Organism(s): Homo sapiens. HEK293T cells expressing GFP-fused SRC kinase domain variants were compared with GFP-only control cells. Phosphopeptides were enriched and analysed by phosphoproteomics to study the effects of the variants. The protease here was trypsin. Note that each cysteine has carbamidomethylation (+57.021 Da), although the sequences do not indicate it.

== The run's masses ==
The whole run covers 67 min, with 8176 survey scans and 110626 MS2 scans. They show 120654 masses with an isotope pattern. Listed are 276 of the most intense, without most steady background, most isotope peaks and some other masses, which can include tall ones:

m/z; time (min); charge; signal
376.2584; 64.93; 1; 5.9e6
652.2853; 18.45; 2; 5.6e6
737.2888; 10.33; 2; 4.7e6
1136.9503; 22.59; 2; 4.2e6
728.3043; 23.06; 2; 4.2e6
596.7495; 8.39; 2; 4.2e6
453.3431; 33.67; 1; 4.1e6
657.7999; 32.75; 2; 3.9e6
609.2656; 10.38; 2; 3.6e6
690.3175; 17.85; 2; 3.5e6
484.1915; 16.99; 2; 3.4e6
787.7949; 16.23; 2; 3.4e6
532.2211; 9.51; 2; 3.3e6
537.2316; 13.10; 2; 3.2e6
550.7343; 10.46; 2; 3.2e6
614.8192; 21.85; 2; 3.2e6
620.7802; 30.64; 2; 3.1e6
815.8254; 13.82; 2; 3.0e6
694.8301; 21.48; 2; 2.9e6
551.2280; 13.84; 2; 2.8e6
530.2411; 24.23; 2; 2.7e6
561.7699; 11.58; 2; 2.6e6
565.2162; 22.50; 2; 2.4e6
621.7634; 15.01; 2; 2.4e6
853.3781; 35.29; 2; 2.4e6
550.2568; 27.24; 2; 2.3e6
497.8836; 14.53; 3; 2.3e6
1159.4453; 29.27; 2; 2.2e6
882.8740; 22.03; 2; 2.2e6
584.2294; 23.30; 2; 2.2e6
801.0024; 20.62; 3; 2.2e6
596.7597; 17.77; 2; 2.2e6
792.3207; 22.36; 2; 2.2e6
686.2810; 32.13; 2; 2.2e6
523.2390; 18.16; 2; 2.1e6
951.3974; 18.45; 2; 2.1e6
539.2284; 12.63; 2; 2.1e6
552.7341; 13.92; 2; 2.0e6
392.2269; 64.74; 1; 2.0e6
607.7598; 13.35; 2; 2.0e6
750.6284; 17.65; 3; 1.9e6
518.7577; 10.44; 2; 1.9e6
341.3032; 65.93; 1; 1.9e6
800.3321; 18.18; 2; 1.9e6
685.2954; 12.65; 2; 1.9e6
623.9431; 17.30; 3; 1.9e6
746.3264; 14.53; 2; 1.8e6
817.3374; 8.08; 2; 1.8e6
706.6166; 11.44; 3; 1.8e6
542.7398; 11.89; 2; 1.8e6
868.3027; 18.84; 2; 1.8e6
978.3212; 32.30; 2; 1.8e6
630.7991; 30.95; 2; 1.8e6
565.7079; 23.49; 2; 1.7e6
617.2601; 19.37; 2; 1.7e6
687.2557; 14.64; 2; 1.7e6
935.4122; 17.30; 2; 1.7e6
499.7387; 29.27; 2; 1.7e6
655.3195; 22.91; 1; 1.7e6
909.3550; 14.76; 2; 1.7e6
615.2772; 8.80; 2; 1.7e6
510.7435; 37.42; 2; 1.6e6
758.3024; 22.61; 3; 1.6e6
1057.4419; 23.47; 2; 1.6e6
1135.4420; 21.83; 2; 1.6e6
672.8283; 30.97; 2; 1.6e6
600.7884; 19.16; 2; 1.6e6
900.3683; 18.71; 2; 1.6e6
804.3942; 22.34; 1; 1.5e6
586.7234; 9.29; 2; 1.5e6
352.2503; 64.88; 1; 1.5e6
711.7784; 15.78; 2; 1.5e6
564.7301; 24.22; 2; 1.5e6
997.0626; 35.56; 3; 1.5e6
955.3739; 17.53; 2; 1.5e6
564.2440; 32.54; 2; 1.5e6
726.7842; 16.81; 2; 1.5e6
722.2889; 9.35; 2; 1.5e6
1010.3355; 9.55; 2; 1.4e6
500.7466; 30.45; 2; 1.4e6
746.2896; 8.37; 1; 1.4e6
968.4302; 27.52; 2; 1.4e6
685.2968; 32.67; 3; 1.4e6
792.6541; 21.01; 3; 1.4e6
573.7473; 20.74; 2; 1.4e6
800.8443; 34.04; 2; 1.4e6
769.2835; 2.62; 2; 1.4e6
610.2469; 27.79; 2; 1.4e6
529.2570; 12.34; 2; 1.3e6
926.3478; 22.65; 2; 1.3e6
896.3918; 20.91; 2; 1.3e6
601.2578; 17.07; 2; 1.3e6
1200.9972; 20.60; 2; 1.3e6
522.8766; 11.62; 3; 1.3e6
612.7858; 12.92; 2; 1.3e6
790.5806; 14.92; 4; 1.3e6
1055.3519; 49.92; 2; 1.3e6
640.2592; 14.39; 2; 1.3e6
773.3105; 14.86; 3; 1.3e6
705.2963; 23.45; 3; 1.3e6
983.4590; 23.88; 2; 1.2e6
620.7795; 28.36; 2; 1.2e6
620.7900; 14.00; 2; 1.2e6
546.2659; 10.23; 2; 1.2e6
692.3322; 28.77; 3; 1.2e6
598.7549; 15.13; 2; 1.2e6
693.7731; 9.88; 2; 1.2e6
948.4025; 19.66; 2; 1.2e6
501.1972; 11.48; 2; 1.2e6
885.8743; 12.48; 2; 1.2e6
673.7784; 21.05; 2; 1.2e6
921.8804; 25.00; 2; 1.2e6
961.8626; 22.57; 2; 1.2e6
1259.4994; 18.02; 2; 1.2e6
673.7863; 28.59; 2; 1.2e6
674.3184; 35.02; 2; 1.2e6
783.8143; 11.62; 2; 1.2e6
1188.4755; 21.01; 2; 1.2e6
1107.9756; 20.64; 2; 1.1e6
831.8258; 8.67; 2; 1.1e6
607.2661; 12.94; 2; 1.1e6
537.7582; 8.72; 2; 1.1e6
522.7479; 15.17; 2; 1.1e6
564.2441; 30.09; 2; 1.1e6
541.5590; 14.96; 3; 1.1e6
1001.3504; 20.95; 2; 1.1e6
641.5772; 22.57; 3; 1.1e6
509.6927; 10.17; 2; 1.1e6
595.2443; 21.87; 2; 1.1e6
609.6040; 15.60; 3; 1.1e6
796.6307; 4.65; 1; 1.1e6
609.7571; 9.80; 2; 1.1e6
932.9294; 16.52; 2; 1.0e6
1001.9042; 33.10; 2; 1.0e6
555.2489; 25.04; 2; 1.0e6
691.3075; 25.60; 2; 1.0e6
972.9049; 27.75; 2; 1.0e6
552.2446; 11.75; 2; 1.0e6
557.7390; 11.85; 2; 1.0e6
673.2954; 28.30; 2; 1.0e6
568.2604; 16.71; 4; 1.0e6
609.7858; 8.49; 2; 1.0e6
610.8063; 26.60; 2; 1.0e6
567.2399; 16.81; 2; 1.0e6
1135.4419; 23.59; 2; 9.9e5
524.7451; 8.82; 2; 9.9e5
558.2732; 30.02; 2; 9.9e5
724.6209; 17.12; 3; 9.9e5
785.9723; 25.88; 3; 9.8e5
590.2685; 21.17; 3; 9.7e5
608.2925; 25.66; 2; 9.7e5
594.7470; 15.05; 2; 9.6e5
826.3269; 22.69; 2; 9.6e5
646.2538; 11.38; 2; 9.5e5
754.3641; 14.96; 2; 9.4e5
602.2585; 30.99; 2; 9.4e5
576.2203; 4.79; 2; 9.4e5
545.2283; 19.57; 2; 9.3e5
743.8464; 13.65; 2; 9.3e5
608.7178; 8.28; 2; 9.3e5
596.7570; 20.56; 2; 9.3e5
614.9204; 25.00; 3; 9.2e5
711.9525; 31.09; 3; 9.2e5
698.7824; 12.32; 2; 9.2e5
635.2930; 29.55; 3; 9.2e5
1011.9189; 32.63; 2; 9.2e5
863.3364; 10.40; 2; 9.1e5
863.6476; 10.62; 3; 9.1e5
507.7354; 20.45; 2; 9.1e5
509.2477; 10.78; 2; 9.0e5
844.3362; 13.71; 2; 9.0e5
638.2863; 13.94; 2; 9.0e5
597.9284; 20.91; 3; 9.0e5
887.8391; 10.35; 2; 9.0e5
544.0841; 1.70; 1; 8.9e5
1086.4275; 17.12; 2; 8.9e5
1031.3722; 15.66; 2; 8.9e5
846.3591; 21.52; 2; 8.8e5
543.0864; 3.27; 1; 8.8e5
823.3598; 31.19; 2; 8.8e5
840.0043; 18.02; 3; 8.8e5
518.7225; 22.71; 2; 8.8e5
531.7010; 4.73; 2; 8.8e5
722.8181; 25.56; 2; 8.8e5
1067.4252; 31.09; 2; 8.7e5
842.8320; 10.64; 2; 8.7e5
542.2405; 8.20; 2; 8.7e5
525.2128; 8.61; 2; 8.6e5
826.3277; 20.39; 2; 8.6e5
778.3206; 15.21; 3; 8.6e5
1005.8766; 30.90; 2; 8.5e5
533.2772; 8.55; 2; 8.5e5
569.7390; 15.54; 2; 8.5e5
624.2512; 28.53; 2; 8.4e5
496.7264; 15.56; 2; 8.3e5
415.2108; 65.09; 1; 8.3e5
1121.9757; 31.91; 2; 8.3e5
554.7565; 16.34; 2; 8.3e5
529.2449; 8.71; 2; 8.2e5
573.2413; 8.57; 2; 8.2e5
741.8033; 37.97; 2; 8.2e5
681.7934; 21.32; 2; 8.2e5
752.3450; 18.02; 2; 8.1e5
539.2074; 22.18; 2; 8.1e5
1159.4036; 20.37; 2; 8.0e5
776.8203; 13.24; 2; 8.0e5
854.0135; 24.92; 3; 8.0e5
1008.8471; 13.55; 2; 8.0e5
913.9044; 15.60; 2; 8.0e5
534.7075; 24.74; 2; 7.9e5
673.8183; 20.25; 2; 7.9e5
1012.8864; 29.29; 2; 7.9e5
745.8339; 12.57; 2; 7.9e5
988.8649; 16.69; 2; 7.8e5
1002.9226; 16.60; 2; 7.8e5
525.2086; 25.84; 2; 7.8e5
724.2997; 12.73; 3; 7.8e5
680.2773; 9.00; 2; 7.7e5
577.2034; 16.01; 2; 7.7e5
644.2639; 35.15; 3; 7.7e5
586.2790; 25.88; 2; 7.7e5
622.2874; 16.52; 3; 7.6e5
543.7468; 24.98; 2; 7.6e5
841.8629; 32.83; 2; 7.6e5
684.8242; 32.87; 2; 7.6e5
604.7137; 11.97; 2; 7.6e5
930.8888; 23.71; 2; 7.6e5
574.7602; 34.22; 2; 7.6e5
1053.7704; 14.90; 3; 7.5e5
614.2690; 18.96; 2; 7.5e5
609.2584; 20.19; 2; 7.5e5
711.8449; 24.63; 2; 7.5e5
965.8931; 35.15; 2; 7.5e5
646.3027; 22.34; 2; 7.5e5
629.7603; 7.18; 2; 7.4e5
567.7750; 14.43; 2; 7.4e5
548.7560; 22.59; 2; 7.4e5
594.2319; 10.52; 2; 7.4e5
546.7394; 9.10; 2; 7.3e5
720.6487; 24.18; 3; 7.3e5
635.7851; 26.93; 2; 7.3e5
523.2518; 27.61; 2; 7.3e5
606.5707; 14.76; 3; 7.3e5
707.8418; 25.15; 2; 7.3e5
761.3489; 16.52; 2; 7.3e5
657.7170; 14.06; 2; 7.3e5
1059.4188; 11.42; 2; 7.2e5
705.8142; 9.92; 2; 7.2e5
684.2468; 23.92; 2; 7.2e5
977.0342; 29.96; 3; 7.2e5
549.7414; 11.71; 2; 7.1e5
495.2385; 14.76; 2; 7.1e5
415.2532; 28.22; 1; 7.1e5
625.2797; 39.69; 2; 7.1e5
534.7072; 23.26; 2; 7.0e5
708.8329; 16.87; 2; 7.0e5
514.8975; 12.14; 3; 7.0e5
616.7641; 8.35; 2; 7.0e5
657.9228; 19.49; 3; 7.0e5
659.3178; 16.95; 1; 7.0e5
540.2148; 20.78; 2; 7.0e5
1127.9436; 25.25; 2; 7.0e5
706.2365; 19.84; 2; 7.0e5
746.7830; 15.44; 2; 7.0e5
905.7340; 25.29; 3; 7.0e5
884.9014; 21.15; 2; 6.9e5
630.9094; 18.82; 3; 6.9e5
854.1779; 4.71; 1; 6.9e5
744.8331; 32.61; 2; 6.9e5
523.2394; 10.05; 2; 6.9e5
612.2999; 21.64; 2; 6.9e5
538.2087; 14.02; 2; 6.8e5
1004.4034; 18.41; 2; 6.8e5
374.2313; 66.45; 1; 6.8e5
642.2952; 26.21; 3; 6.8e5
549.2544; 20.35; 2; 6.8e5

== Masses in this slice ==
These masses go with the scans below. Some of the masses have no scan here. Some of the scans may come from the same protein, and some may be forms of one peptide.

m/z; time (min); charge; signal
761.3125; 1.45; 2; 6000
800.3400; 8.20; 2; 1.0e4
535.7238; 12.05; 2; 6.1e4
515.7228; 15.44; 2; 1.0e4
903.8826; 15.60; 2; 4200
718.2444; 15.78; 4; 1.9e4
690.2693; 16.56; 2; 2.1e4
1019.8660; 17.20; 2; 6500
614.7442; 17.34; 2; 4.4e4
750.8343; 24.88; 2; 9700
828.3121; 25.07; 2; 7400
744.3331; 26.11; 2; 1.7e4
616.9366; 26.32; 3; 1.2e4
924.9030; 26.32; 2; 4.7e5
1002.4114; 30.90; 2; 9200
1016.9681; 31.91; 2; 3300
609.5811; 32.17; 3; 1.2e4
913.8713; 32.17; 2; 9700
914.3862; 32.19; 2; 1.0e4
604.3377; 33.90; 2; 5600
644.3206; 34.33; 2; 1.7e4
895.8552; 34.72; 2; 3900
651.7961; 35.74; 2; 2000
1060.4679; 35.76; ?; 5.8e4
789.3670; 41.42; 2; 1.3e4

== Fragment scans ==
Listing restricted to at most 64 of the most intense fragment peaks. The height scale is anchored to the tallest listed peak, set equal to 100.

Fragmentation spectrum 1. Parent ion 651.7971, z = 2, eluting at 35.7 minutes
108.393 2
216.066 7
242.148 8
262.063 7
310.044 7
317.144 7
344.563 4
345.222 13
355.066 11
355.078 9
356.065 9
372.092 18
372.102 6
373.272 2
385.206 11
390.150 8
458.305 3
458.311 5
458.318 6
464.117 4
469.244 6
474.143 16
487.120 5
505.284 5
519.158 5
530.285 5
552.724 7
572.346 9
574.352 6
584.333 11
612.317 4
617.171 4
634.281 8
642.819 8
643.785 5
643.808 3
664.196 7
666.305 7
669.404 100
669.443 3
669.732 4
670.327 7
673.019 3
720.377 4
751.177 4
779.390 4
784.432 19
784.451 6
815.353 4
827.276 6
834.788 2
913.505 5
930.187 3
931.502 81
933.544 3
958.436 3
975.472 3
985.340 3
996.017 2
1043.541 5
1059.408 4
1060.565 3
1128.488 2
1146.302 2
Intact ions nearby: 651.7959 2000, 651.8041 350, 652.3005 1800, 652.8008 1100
Interpreted peaks: y3 at 345.222, y4 at 458.311, y5 at 572.346, y6 at 669.404, y7 at 784.432, y8 at 931.502, y9²⁺ at 530.285, b2 at 372.092, b3 at 519.158, b9 at 1128.488, y8-H2O at 913.505, b2-NH3 at 355.066, b4-NH3 at 617.171, b6-H2O at 827.276
Potential peptides: {"Y[Phospho]QFDPNLGIR": "99%"}
Protein: Proteasome adapter and scaffold protein ECM29 (ECPAS, Q5VYK3)

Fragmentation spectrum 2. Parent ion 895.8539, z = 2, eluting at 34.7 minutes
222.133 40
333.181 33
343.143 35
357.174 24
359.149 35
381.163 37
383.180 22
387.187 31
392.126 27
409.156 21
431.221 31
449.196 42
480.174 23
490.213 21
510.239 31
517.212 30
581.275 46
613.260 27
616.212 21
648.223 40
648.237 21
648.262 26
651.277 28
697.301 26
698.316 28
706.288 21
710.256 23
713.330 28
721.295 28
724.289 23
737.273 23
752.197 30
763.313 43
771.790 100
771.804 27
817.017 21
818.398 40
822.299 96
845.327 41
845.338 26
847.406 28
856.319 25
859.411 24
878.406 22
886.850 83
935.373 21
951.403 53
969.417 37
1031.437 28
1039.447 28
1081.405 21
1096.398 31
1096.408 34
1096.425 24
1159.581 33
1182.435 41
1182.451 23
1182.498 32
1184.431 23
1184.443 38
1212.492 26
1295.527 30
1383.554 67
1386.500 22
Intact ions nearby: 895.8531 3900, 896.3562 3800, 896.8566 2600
Interpreted peaks: y4 at 648.223, y6 at 822.299, y7 at 935.373, y9 at 1182.435, y10 at 1295.527, y10²⁺ at 648.262, y12²⁺ at 771.790, y13²⁺ at 845.327, b3 at 409.156, b7 at 856.319, b8 at 969.417, b11 at 1386.500, y3-H2O at 387.187, b8-H2O at 951.403, a3 at 381.163, prec-H2O²⁺ at 886.850
Potential peptides: {"TFCSLSCLSSY[Phospho]EEK": "99%"}
Protein: Zinc finger MYM-type protein 1 (ZMYM1, Q5SVZ6)

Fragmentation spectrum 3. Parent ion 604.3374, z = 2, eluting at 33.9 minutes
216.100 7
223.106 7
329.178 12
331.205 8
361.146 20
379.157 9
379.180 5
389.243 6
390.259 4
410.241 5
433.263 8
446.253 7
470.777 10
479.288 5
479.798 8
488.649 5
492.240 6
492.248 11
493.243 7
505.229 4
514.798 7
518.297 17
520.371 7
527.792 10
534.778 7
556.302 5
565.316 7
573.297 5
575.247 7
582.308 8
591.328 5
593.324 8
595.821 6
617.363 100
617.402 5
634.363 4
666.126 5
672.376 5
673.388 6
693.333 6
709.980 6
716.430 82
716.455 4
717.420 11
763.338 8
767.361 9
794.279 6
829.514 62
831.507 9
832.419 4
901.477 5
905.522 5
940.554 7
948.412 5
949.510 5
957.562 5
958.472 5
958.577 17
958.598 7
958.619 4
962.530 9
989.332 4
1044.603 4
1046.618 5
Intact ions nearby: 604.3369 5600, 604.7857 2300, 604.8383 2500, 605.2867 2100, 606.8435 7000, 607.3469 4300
Interpreted peaks: y3 at 389.243, y4 at 518.297, y5 at 617.363, y6 at 716.430, y7 at 829.514, y8 at 957.562, y8²⁺ at 479.288, y9 at 1044.603, b3 at 379.157, b4 at 492.248, y8-NH3 at 940.554, y8-NH3²⁺ at 470.777, b3-H2O at 361.146, b5-H2O at 573.297, b6-H2O at 672.376, a2 at 223.106, prec-NH3²⁺ at 595.821
Potential peptides: {"YSQLVVETIR": "99%"}
Protein: Histone H1.10 (H1-10, Q92522)

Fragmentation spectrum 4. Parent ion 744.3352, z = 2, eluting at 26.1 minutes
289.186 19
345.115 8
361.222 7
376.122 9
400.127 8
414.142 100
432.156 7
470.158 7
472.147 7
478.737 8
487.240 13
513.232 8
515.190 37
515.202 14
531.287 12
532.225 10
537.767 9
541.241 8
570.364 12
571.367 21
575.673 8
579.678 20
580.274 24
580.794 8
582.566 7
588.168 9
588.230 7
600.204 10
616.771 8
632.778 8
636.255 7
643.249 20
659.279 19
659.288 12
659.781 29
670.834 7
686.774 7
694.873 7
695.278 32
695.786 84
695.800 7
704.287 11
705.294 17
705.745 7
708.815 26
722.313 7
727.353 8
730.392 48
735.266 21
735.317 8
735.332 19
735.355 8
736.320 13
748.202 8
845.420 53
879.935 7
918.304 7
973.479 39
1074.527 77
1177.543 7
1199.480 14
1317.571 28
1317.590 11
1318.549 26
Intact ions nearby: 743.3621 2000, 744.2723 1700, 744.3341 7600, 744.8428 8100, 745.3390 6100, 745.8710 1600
Interpreted peaks: y3 at 289.186, y6 at 570.364, y7 at 730.392, y8 at 845.420, y9 at 973.479, y9²⁺ at 487.240, y10 at 1074.527, y10²⁺ at 537.767, y11²⁺ at 659.279, y12²⁺ at 708.815, b3 at 414.142, b4 at 515.190, b5 at 643.249, b7 at 918.304, b10 at 1199.480, prec-H2O²⁺ at 735.332, Y[Phospho]TQD internal at 588.168, y11²⁺ M+1 at 659.781
Potential peptides: {"AVY[Phospho]TQDCPLAAAK": "99%"}
Protein: Alanine--tRNA ligase, cytoplasmic (AARS1, P49588)

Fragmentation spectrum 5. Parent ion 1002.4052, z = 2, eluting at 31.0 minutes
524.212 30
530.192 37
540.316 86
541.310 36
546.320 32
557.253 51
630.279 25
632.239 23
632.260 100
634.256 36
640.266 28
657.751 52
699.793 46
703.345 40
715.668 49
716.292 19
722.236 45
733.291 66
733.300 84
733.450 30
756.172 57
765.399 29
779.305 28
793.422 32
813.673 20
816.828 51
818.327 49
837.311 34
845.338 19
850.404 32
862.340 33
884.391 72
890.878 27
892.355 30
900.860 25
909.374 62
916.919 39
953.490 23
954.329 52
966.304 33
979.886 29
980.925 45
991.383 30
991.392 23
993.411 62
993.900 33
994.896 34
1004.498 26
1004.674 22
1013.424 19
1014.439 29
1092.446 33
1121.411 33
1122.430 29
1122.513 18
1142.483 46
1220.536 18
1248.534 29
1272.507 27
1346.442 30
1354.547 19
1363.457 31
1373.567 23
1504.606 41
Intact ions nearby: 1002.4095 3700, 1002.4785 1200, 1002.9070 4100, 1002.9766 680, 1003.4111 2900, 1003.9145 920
Interpreted peaks: y6 at 540.316, y8 at 884.391, y9 at 1013.424, y10 at 1142.483, y15²⁺ at 909.374, b5 at 632.260, b6 at 733.300, b7 at 862.340, b8 at 991.383, b10 at 1363.457, y12-H2O at 1354.547, y15-NH3²⁺ at 900.860, b10-NH3 at 1346.442, prec-H2O²⁺ at 993.411, prec-NH3²⁺ at 993.900
Potential peptides: {"DAWQMTEEEY[Phospho]TPPAGAK": "98%"}
Protein: Proteasome adapter and scaffold protein ECM29 (ECPAS, Q5VYK3)

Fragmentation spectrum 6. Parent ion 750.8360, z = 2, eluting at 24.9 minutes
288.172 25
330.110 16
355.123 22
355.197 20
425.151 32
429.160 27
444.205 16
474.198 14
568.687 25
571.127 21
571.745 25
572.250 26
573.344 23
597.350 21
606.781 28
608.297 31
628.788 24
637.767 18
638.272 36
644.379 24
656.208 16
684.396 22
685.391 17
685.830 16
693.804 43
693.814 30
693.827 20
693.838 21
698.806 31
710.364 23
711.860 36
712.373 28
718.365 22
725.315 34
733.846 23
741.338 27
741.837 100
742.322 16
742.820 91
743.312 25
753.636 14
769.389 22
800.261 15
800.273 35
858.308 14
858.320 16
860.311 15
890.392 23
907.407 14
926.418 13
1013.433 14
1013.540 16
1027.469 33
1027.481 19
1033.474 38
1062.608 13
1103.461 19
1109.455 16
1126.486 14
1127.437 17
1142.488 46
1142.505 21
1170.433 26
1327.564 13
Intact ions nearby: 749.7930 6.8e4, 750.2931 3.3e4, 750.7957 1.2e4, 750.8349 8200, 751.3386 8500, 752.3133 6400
Interpreted peaks: y7 at 926.418, y8 at 1027.469, y9 at 1142.488, y9²⁺ at 571.745, y11²⁺ at 693.814, b4 at 474.198, b9 at 1170.433, b6-H2O at 800.273, prec-H2O²⁺ at 741.837, prec-NH3²⁺ at 742.322, y9²⁺ M+1 at 572.250
Potential peptides: {"NLMDTY[Phospho]SHQALK": "50%", "another sequence or form": "50%"}
Protein: Histone lysine demethylase PHF8 (PHF8, Q9UPP1), if the peptide is right

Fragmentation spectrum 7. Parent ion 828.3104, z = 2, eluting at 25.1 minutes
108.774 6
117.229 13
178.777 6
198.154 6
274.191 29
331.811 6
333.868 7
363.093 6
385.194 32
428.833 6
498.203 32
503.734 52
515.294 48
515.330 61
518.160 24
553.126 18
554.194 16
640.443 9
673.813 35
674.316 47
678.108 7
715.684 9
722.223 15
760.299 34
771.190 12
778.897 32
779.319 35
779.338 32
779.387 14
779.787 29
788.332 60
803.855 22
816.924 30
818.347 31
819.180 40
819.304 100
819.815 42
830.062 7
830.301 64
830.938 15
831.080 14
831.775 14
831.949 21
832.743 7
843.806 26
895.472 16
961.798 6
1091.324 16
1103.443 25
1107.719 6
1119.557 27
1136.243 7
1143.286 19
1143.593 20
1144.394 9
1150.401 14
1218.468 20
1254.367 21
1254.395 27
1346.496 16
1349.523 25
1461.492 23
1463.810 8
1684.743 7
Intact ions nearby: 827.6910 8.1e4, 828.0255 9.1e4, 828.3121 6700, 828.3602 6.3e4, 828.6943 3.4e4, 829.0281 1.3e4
Interpreted peaks: y2 at 274.191, y4 at 515.330, y9 at 1346.496, b5 at 554.194, b9 at 1254.367, prec-H3PO4²⁺ at 779.319, prec-H2O²⁺ at 819.304
Potential peptides: {"HGDEDTY[Phospho]Y[Phospho]LQVR": "85%", "another sequence or form": "15%"}
Protein: Tumor protein p73 (TP73, O15350)

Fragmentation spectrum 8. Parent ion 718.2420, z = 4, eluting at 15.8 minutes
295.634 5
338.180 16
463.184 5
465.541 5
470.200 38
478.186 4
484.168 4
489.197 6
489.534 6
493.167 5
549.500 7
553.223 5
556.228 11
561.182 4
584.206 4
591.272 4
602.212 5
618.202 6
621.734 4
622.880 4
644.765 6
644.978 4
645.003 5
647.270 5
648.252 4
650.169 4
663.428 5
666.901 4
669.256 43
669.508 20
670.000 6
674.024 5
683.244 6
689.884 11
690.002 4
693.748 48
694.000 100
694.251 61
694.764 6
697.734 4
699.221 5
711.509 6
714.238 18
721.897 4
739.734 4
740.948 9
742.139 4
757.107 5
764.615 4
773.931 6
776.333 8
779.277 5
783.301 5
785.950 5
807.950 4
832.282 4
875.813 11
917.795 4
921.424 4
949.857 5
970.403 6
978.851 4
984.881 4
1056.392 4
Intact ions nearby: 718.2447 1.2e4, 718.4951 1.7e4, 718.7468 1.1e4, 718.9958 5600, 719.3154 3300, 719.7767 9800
Interpreted peaks: y2 at 338.180, y4²⁺ at 295.634, y6 at 776.333, y7²⁺ at 470.200, y9²⁺ at 556.228, b7²⁺ at 463.184, b11³⁺ at 493.167, y11-H3PO4²⁺ at 648.252, b6-NH3 at 779.277, b10-H3PO4²⁺ at 621.734, prec-H3PO4⁴⁺ at 693.748, prec-H3PO4⁴⁺ M+1 at 694.000, prec-H3PO4⁴⁺ M+2 at 694.251
Potential peptides: {"RNS[Phospho]DRSEDGY[Phospho]HS[Phospho]DGDYGEHDYR": "15%", "RNSDRS[Phospho]EDGY[Phospho]HS[Phospho]DGDYGEHDYR": "10%", "another sequence or form": "75%"}
Protein: RNA-binding protein 5 (RBM5, P52756), if the peptide is right

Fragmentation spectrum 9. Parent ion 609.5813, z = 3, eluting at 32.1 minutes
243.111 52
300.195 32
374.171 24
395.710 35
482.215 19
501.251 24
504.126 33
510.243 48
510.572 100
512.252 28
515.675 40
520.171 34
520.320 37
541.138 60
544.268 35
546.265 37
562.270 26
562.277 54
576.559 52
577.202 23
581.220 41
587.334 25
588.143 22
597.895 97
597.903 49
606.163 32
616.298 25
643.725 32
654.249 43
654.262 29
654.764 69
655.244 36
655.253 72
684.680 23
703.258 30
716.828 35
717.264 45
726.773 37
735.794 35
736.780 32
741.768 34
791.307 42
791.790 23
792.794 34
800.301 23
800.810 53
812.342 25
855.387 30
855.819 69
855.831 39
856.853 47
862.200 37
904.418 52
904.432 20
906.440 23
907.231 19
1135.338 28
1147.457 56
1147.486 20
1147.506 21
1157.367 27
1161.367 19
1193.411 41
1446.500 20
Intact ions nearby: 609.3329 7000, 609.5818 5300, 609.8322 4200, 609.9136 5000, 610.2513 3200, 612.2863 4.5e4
Interpreted peaks: y4 at 562.277, y7 at 904.432, y8 at 1147.457, y9²⁺ at 654.249, y11²⁺ at 800.301, y12³⁺ at 576.559, y4-H2O at 544.268, y10-H2O²⁺ at 726.773, y11-NH3²⁺ at 791.790, y12-NH3²⁺ at 855.819, b8-NH3 at 1135.338
Potential peptides: {"VQEYCY[Phospho]DNIHFMK": "99%"}
Protein: eIF5-mimic protein 1 (BZW2, Q9Y6E2)

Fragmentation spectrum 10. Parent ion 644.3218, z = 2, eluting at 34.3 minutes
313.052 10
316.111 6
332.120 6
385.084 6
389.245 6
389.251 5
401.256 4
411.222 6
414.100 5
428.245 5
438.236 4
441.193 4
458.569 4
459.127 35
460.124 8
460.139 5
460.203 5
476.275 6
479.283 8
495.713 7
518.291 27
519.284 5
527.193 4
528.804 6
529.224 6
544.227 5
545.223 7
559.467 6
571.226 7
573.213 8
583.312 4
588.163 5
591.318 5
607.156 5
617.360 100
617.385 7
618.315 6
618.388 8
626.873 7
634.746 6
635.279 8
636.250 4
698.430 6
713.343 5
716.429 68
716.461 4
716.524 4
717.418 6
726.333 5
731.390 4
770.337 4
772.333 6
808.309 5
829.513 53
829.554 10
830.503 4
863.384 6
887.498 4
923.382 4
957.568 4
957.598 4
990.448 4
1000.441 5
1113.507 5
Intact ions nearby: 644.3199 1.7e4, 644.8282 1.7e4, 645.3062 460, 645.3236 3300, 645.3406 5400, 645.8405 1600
Against scan 3, this peptide measures about 79.97 Da heavier. Shared peaks include scan 3's y3, y4, y5, y6, y7, y8 and y8²⁺. Shifted by that mass: scan 3's b3 to 459.127.
Interpreted peaks: y3 at 389.251, y4 at 518.291, y5 at 617.360, y6 at 716.429, y7 at 829.513, y8 at 957.568, y8²⁺ at 479.283, b3 at 459.127, b6 at 770.337, b8 at 1000.441, b9 at 1113.507
Potential peptides: {"YS[Phospho]QLVVETIR": "70%", "Y[Phospho]SQLVVETIR": "30%"}
Protein: Histone H1.10 (H1-10, Q92522)

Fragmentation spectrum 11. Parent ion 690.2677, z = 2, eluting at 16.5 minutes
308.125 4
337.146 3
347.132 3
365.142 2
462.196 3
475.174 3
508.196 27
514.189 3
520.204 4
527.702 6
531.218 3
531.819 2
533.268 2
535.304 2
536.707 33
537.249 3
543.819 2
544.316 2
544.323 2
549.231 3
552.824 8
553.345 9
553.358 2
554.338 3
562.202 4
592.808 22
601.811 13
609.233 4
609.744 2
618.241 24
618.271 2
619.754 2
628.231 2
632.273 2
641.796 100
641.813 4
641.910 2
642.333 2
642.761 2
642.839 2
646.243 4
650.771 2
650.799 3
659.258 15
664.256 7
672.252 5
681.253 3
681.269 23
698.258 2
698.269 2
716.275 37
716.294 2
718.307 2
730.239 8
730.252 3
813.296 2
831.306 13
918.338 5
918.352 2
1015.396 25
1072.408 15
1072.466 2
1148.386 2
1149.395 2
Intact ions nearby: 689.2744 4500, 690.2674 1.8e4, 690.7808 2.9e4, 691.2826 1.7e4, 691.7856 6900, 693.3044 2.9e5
Interpreted peaks: y3 at 475.174, y4 at 562.202, y5 at 659.258, y6 at 716.275, y7 at 831.306, y8 at 918.338, y9 at 1015.396, y9²⁺ at 508.196, y10 at 1072.408, y10²⁺ at 536.707, y11²⁺ at 618.241, b3 at 308.125, b4 at 365.142, b5 at 462.196, b6 at 549.231, b7 at 664.256, b11 at 1148.386, y6-H2O at 698.269, y7-H2O at 813.296, y10-H2O²⁺ at 527.702, y11-H2O²⁺ at 609.233, b4-H2O at 347.132, b6-H2O at 531.218, b7-H2O at 646.243, prec-H2O²⁺ at 681.269, b11 M+1 at 1149.395
Potential peptides: {"SGYGPSDGPSY[Phospho]GR": "99%"}
Protein: BAG family molecular chaperone regulator 4 (BAG4, O95429)

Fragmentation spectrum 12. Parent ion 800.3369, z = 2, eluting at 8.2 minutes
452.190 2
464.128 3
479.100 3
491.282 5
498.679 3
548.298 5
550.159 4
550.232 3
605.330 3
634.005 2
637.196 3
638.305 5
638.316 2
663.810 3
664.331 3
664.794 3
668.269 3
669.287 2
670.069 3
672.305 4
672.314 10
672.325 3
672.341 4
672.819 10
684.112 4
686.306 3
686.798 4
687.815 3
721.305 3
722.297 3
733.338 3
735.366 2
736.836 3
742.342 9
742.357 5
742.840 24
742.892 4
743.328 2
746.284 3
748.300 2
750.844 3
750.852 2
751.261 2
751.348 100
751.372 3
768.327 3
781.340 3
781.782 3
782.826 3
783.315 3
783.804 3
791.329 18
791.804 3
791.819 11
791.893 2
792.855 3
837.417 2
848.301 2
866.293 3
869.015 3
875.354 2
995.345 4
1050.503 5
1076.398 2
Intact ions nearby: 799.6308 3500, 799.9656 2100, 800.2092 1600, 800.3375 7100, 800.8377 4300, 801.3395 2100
Interpreted peaks: y6 at 605.330, b8 at 866.293, b9 at 995.345, b8-H3PO4 at 768.327, b8-H2O at 848.301, prec-H3PO4²⁺ at 751.348, prec-H2O²⁺ at 791.329, prec-NH3²⁺ at 791.819
Potential peptides: {"GS[Phospho]PRDSDAESDAGKK": "40%", "GSPRDS[Phospho]DAESDAGKK": "20%", "another sequence or form": "40%"}
Protein: Microtubule cross-linking factor 3 (MTCL3, Q5TF21), if the peptide is right

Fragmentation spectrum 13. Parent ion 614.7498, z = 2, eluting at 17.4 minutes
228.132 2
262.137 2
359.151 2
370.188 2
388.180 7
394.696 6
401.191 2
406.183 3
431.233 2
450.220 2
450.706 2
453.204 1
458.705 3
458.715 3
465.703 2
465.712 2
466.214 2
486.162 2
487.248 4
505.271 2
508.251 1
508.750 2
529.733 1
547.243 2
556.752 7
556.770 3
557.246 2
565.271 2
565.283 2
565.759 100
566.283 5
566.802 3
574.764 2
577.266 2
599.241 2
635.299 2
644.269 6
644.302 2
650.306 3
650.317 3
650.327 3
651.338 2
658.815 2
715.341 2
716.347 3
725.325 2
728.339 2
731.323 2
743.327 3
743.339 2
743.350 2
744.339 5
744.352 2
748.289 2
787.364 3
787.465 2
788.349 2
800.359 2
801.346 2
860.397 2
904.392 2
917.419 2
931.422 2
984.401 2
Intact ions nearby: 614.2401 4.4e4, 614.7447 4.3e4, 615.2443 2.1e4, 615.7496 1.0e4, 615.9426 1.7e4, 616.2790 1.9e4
Interpreted peaks: y2 at 262.137, y4 at 486.162, y6 at 748.289, b5 at 644.269, b6 at 743.339, b7 at 800.359, y4-H3PO4 at 388.180, y5-H3PO4 at 487.248, y6-H3PO4 at 650.317, y8-H3PO4²⁺ at 458.715, y9-H3PO4²⁺ at 508.251, b6-H2O at 725.325, b9-H3PO4 at 984.401, a6 at 715.341, prec-H3PO4²⁺ at 565.759, y9-H3PO4²⁺ M+1 at 508.750
Potential peptides: {"DVEHYVGS[Phospho]DK": "99%"}
Protein: Histone lysine demethylase PHF8 (PHF8, Q9UPP1)

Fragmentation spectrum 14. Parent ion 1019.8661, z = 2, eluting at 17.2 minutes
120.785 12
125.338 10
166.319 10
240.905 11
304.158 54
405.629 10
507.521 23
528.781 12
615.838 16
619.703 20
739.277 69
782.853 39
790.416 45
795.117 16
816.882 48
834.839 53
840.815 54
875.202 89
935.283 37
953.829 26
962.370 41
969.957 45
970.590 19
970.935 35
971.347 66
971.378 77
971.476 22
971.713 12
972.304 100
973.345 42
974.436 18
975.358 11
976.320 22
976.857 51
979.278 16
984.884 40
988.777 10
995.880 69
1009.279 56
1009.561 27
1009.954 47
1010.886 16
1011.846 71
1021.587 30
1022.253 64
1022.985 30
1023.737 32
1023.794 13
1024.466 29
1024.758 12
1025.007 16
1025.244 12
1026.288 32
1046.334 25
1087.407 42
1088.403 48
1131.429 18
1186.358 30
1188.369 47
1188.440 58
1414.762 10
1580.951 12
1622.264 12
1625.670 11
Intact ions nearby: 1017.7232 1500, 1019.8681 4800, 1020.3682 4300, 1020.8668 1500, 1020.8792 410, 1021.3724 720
Interpreted peaks: y2 at 304.158, y8 at 1131.429, b8 at 1186.358
Potential peptides: {"Y[Phospho]DDYRDYDS[Phospho]PERER": "25%", "YDDYRDY[Phospho]DS[Phospho]PERER": "15%", "YDDY[Phospho]RDYDS[Phospho]PERER": "15%", "another sequence or form": "45%"}
Protein: RNA-binding protein 5 (RBM5, P52756), if the peptide is right

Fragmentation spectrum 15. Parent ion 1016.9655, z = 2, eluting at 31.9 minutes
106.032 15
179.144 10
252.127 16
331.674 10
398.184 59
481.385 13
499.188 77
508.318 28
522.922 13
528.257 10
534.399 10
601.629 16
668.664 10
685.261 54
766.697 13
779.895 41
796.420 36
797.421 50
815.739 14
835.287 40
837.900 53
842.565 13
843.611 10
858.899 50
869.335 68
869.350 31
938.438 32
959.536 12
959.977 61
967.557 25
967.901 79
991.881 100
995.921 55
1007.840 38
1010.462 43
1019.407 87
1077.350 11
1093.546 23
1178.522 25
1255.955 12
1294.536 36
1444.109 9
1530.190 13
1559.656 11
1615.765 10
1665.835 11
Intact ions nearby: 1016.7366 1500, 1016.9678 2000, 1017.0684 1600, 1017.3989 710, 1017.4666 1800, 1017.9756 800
Interpreted peaks: y5 at 499.188, y7 at 685.261, y9 at 869.335, y14 at 1294.536, y18²⁺ at 837.900, b9 at 796.420, b12 at 1093.546
Potential peptides: {"ASAEGPLLGPEAAPSGEGAGS[Phospho]K": "90%"}
Protein: Protein cholesin (CHLSN, Q9BRJ6)

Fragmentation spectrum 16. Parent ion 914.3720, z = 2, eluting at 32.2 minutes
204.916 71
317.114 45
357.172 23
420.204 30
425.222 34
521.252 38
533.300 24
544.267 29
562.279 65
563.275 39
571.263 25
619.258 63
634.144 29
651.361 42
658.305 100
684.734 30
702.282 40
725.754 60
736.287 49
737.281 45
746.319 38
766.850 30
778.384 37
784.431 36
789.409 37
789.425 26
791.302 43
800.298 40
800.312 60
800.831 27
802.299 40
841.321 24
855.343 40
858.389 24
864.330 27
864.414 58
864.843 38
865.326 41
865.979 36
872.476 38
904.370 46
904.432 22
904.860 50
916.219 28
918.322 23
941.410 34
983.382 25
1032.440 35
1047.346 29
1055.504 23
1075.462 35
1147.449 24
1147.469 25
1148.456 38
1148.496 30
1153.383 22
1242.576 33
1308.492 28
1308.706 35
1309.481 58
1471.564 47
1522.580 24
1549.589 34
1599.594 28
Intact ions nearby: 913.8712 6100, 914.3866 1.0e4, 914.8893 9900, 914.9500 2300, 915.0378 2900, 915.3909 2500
Interpreted peaks: y3 at 425.222, y4 at 562.279, y6 at 789.409, y7 at 904.432, y8 at 1147.469, y11 at 1599.594, y11²⁺ at 800.298, y12²⁺ at 864.330, b3 at 357.172, b11 at 1549.589, y4-H2O at 544.267, y11-H2O²⁺ at 791.302, y12-H2O²⁺ at 855.343, prec-H2O²⁺ at 904.860
Potential peptides: {"VQEYCY[Phospho]DNIHFMK isolated at M+1": "50%", "VQEY[Phospho]CYDNIHFMK isolated at M+1": "40%"}
Protein: eIF5-mimic protein 1 (BZW2, Q9Y6E2)

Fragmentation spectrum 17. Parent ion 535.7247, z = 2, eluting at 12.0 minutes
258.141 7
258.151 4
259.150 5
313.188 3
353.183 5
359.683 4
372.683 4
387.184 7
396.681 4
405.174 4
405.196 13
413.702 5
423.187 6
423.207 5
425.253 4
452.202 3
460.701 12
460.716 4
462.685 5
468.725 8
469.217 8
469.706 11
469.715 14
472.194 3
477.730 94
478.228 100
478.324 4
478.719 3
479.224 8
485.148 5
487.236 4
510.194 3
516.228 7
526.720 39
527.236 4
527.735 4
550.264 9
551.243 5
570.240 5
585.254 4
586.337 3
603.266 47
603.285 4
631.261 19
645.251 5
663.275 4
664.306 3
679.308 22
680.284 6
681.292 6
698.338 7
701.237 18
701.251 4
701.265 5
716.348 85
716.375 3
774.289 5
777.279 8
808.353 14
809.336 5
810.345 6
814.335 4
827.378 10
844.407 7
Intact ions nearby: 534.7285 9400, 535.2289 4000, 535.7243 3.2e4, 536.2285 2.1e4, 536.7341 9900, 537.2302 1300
Interpreted peaks: y3 at 405.196, y5 at 701.237, y6 at 814.335, y2-H2O at 258.141, y3-H2O at 387.184, y4-H2O at 516.228, y5-H3PO4 at 603.266, y6-H3PO4 at 716.348, y7-H3PO4 at 844.407, y7-H2O²⁺ at 462.685, b3-NH3 at 353.183, b6-H2O at 777.279, prec-H2O²⁺ at 526.720
Potential peptides: {"QQLS[Phospho]EEEK": "99%"}
Protein: RNA polymerase-associated protein LEO1 (LEO1, Q8WVC0)

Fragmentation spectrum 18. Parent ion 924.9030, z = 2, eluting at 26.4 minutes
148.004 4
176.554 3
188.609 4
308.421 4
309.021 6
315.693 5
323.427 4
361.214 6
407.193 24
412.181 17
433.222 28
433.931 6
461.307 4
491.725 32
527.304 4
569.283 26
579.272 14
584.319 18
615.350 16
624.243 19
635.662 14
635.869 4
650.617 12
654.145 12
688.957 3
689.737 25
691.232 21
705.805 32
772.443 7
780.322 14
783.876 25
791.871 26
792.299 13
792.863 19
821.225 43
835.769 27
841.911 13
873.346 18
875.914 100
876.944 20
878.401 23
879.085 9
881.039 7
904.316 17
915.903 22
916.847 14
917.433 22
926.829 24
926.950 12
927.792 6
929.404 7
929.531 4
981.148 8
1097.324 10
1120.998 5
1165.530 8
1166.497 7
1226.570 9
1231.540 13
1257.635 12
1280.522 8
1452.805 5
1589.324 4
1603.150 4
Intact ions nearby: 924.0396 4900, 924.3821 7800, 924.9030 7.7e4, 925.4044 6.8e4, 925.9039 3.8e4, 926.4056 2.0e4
Interpreted peaks: y4 at 569.283, y10 at 1226.570, y13²⁺ at 791.871, b11 at 1280.522, y8-H2O²⁺ at 491.725, b4-H3PO4 at 412.181, prec-H3PO4²⁺ at 875.914, prec-H2O²⁺ at 915.903
Potential peptides: {"S[Phospho]VENLPECGITHEQR": "90%"}
Protein: Isoform 2 of Phosphatidylinositol 4-kinase beta (PI4KB, Q9UBF8-2) (or a close relative)

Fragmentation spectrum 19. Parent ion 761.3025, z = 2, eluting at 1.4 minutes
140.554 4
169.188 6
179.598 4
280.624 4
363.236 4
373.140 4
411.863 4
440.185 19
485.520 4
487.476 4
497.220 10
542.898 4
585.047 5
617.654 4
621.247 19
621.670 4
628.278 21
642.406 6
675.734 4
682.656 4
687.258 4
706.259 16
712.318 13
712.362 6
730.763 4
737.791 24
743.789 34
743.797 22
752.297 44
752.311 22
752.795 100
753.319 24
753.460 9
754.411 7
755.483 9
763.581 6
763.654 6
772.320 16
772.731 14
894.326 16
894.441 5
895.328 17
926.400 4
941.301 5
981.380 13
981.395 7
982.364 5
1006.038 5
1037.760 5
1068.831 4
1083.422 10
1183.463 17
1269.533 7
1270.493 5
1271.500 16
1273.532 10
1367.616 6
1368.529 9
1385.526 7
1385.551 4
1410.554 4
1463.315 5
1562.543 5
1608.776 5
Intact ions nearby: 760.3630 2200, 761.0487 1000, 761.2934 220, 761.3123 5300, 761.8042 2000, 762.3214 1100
Interpreted peaks: y6 at 706.259, y8 at 894.326, y9 at 981.380, y11 at 1183.463, y12 at 1270.493, b4 at 440.185, b6 at 628.278, prec-H3PO4²⁺ at 712.318, prec-H2O²⁺ at 752.297, prec-NH3²⁺ at 752.795, y8 M+1 at 895.328
Potential peptides: {"HNSTTSSTSSGGY[Phospho]R": "90%"}
Protein: Abl interactor 1 (ABI1, Q8IZP0)

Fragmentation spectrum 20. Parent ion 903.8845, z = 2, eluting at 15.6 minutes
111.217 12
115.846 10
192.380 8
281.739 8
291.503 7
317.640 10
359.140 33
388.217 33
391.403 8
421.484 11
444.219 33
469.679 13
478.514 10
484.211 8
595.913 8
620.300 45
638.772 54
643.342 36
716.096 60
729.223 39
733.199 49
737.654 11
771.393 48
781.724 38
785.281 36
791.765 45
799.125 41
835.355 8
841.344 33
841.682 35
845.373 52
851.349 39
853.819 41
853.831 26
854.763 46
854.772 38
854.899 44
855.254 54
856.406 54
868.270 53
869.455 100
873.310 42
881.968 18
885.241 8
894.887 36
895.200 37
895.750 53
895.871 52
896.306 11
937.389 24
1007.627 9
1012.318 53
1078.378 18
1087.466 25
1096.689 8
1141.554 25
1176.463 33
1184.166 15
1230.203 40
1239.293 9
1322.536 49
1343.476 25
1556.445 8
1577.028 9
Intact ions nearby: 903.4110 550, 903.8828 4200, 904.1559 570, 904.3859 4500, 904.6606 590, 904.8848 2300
Interpreted peaks: y4 at 388.217, y7 at 643.342, y8 at 771.393, y12 at 1141.554, b8 at 868.270, b9-H3PO4 at 841.344, prec-H3PO4²⁺ at 854.899, prec-H2O²⁺ at 894.887
Potential peptides: {"S[Phospho]QGSPEDSAPQASPGPSK": "55%", "SQGS[Phospho]PEDSAPQASPGPSK": "35%"}
Protein: GEM-interacting protein (GMIP, Q9P107)

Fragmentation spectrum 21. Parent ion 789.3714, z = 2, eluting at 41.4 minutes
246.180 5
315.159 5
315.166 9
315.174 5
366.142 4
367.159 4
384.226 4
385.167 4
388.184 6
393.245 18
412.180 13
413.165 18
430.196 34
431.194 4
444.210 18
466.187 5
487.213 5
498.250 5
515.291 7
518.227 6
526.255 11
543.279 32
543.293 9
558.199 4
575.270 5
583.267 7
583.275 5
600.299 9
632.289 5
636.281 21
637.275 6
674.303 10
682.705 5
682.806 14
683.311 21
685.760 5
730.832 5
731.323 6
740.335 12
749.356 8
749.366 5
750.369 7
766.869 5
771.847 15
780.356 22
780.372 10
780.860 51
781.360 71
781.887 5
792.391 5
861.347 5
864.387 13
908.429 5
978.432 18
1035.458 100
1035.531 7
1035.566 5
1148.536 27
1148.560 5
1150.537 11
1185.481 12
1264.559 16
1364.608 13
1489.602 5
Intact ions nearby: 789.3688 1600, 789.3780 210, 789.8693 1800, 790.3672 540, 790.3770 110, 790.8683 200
Interpreted peaks: y2 at 246.180, y3 at 393.245, y4 at 636.281, y5 at 749.366, y6 at 864.387, y7 at 978.432, y8 at 1035.458, y8²⁺ at 518.227, y9 at 1148.536, y10²⁺ at 632.289, y11 at 1364.608, y11²⁺ at 682.806, b3 at 315.166, b4 at 430.196, b5 at 543.279, b6 at 600.299, b10 at 1185.481, y11-NH3²⁺ at 674.303, y12-H2O²⁺ at 730.832, y12-NH3²⁺ at 731.323, b4-H2O at 412.180, b4-NH3 at 413.165, b5-NH3 at 526.255, b6-NH3 at 583.275, prec-H2O²⁺ at 780.356, prec-NH3²⁺ at 780.860, NTDL internal at 444.210, y11²⁺ M+1 at 683.311, prec-NH3²⁺ M+1 at 781.360
Potential peptides: {"VNTDLGNDLY[Phospho]FVK": "98%"}
Protein: RNA polymerase-associated protein LEO1 (LEO1, Q8WVC0)

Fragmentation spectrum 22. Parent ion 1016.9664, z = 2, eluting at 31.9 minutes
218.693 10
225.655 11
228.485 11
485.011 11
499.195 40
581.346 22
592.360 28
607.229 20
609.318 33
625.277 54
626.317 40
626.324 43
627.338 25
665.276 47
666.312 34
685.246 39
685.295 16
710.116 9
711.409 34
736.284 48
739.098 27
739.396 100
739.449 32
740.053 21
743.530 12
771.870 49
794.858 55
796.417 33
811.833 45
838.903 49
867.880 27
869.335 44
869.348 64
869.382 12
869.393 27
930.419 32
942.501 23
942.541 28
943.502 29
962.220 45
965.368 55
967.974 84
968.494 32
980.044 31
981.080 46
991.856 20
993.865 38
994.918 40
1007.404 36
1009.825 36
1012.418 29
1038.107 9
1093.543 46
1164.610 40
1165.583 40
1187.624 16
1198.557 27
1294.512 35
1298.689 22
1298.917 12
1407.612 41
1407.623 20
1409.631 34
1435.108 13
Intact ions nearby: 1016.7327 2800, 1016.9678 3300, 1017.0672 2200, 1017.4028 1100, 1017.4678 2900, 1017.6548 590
Same precursor as scan 15 and at about the same time. Recurring here: scan 15's b9, b12, y5, y7, y9 and y14.
Interpreted peaks: y5 at 499.195, y7 at 685.246, y9 at 869.335, y14 at 1294.512, y15 at 1407.612, b7 at 626.317, b8 at 739.396, b9 at 796.417, b12 at 1093.543, b13 at 1164.610, prec-H3PO4²⁺ at 967.974
Potential peptides: {"ASAEGPLLGPEAAPSGEGAGS[Phospho]K": "90%"}
Protein: Protein cholesin (CHLSN, Q9BRJ6)

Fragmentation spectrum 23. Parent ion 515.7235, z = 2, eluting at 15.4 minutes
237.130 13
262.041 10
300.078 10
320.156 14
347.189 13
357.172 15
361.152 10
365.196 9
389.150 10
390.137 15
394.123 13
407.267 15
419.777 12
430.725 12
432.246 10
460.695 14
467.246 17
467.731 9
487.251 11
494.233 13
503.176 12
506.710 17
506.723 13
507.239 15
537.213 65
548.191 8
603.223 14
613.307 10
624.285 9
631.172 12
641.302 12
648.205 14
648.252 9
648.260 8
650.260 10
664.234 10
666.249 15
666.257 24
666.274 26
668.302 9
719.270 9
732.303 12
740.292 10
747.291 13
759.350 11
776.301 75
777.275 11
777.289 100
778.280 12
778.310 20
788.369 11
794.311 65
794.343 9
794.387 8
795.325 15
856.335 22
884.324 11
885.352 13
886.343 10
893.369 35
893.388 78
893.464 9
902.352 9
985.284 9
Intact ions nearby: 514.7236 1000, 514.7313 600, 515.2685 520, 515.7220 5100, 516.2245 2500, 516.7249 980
Interpreted peaks: y2 at 390.137, y3 at 537.213, y4 at 666.257, y5 at 794.311, y6 at 893.388, b2 at 237.130, b3 at 365.196, b4 at 494.233, b5 at 641.302, b6 at 884.324, y4-H2O at 648.252, y5-H2O at 776.301, y5-NH3 at 777.289, y5-NH3²⁺ at 389.150, b3-H2O at 347.189, b5-NH3 at 624.285, a5 at 613.307, a6 at 856.335, prec-H2O²⁺ at 506.723, QEFY[Phospho] internal at 648.205
Potential peptides: {"HVQEFY[Phospho]K": "99%"}
Protein: Zinc finger MYM-type protein 1 (ZMYM1, Q5SVZ6)

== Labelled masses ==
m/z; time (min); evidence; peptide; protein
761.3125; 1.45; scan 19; HNSTTSSTSSGGY[Phospho]R; ABI1
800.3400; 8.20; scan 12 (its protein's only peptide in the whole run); GS[Phospho]PRDSDAESDAGKK (only a guess); MTCL3, if the peptide is right (rests on one peptide)
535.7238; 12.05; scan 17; QQLS[Phospho]EEEK; LEO1
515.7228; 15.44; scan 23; HVQEFY[Phospho]K; ZMYM1
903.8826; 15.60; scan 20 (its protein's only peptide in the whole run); S[Phospho]QGSPEDSAPQASPGPSK (site uncertain); GMIP (rests on one peptide)
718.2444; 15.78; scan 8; RNS[Phospho]DRSEDGY[Phospho]HS[Phospho]DGDYGEHDYR (only a guess); RBM5, if the peptide is right
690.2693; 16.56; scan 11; SGYGPSDGPSY[Phospho]GR; BAG4
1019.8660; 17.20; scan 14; Y[Phospho]DDYRDYDS[Phospho]PERER (only a guess); RBM5, if the peptide is right
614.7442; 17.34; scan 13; DVEHYVGS[Phospho]DK; PHF8
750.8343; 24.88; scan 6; NLMDTY[Phospho]SHQALK (only a guess); PHF8, if the peptide is right
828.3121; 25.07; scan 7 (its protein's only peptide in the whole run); HGDEDTY[Phospho]Y[Phospho]LQVR; TP73 (rests on one peptide)
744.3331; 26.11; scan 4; AVY[Phospho]TQDCPLAAAK; AARS1
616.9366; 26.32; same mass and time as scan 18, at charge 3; S[Phospho]VENLPECGITHEQR; PI4KB (or a close relative)
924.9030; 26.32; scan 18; S[Phospho]VENLPECGITHEQR; PI4KB (or a close relative)
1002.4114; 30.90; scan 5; DAWQMTEEEY[Phospho]TPPAGAK; ECPAS
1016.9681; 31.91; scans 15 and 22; ASAEGPLLGPEAAPSGEGAGS[Phospho]K; CHLSN
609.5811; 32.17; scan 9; VQEYCY[Phospho]DNIHFMK; BZW2
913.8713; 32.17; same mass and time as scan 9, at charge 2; VQEYCY[Phospho]DNIHFMK; BZW2
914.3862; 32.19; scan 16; VQEYCY[Phospho]DNIHFMK isolated at M+1 (site uncertain); BZW2
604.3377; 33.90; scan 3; YSQLVVETIR; H1-10
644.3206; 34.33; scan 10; YS[Phospho]QLVVETIR (site uncertain); H1-10
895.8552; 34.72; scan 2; TFCSLSCLSSY[Phospho]EEK; ZMYM1
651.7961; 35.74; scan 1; Y[Phospho]QFDPNLGIR; ECPAS
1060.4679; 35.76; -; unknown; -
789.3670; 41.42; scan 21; VNTDLGNDLY[Phospho]FVK; LEO1

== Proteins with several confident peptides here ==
- Scans 1 and 5: 2 peptides of Proteasome adapter and scaffold protein ECM29 (ECPAS, Q5VYK3). These scans cover residues 918-934 and 1130-1139 of its 1845 residues.
- Scans 2 and 23: 2 peptides of Zinc finger MYM-type protein 1 (ZMYM1, Q5SVZ6). These scans cover residues 161-174 and 1012-1018 of its 1142 residues.
- Scans 17 and 21: 2 peptides of RNA polymerase-associated protein LEO1 (LEO1, Q8WVC0). These scans cover residues 202-209 and 365-377 of its 666 residues.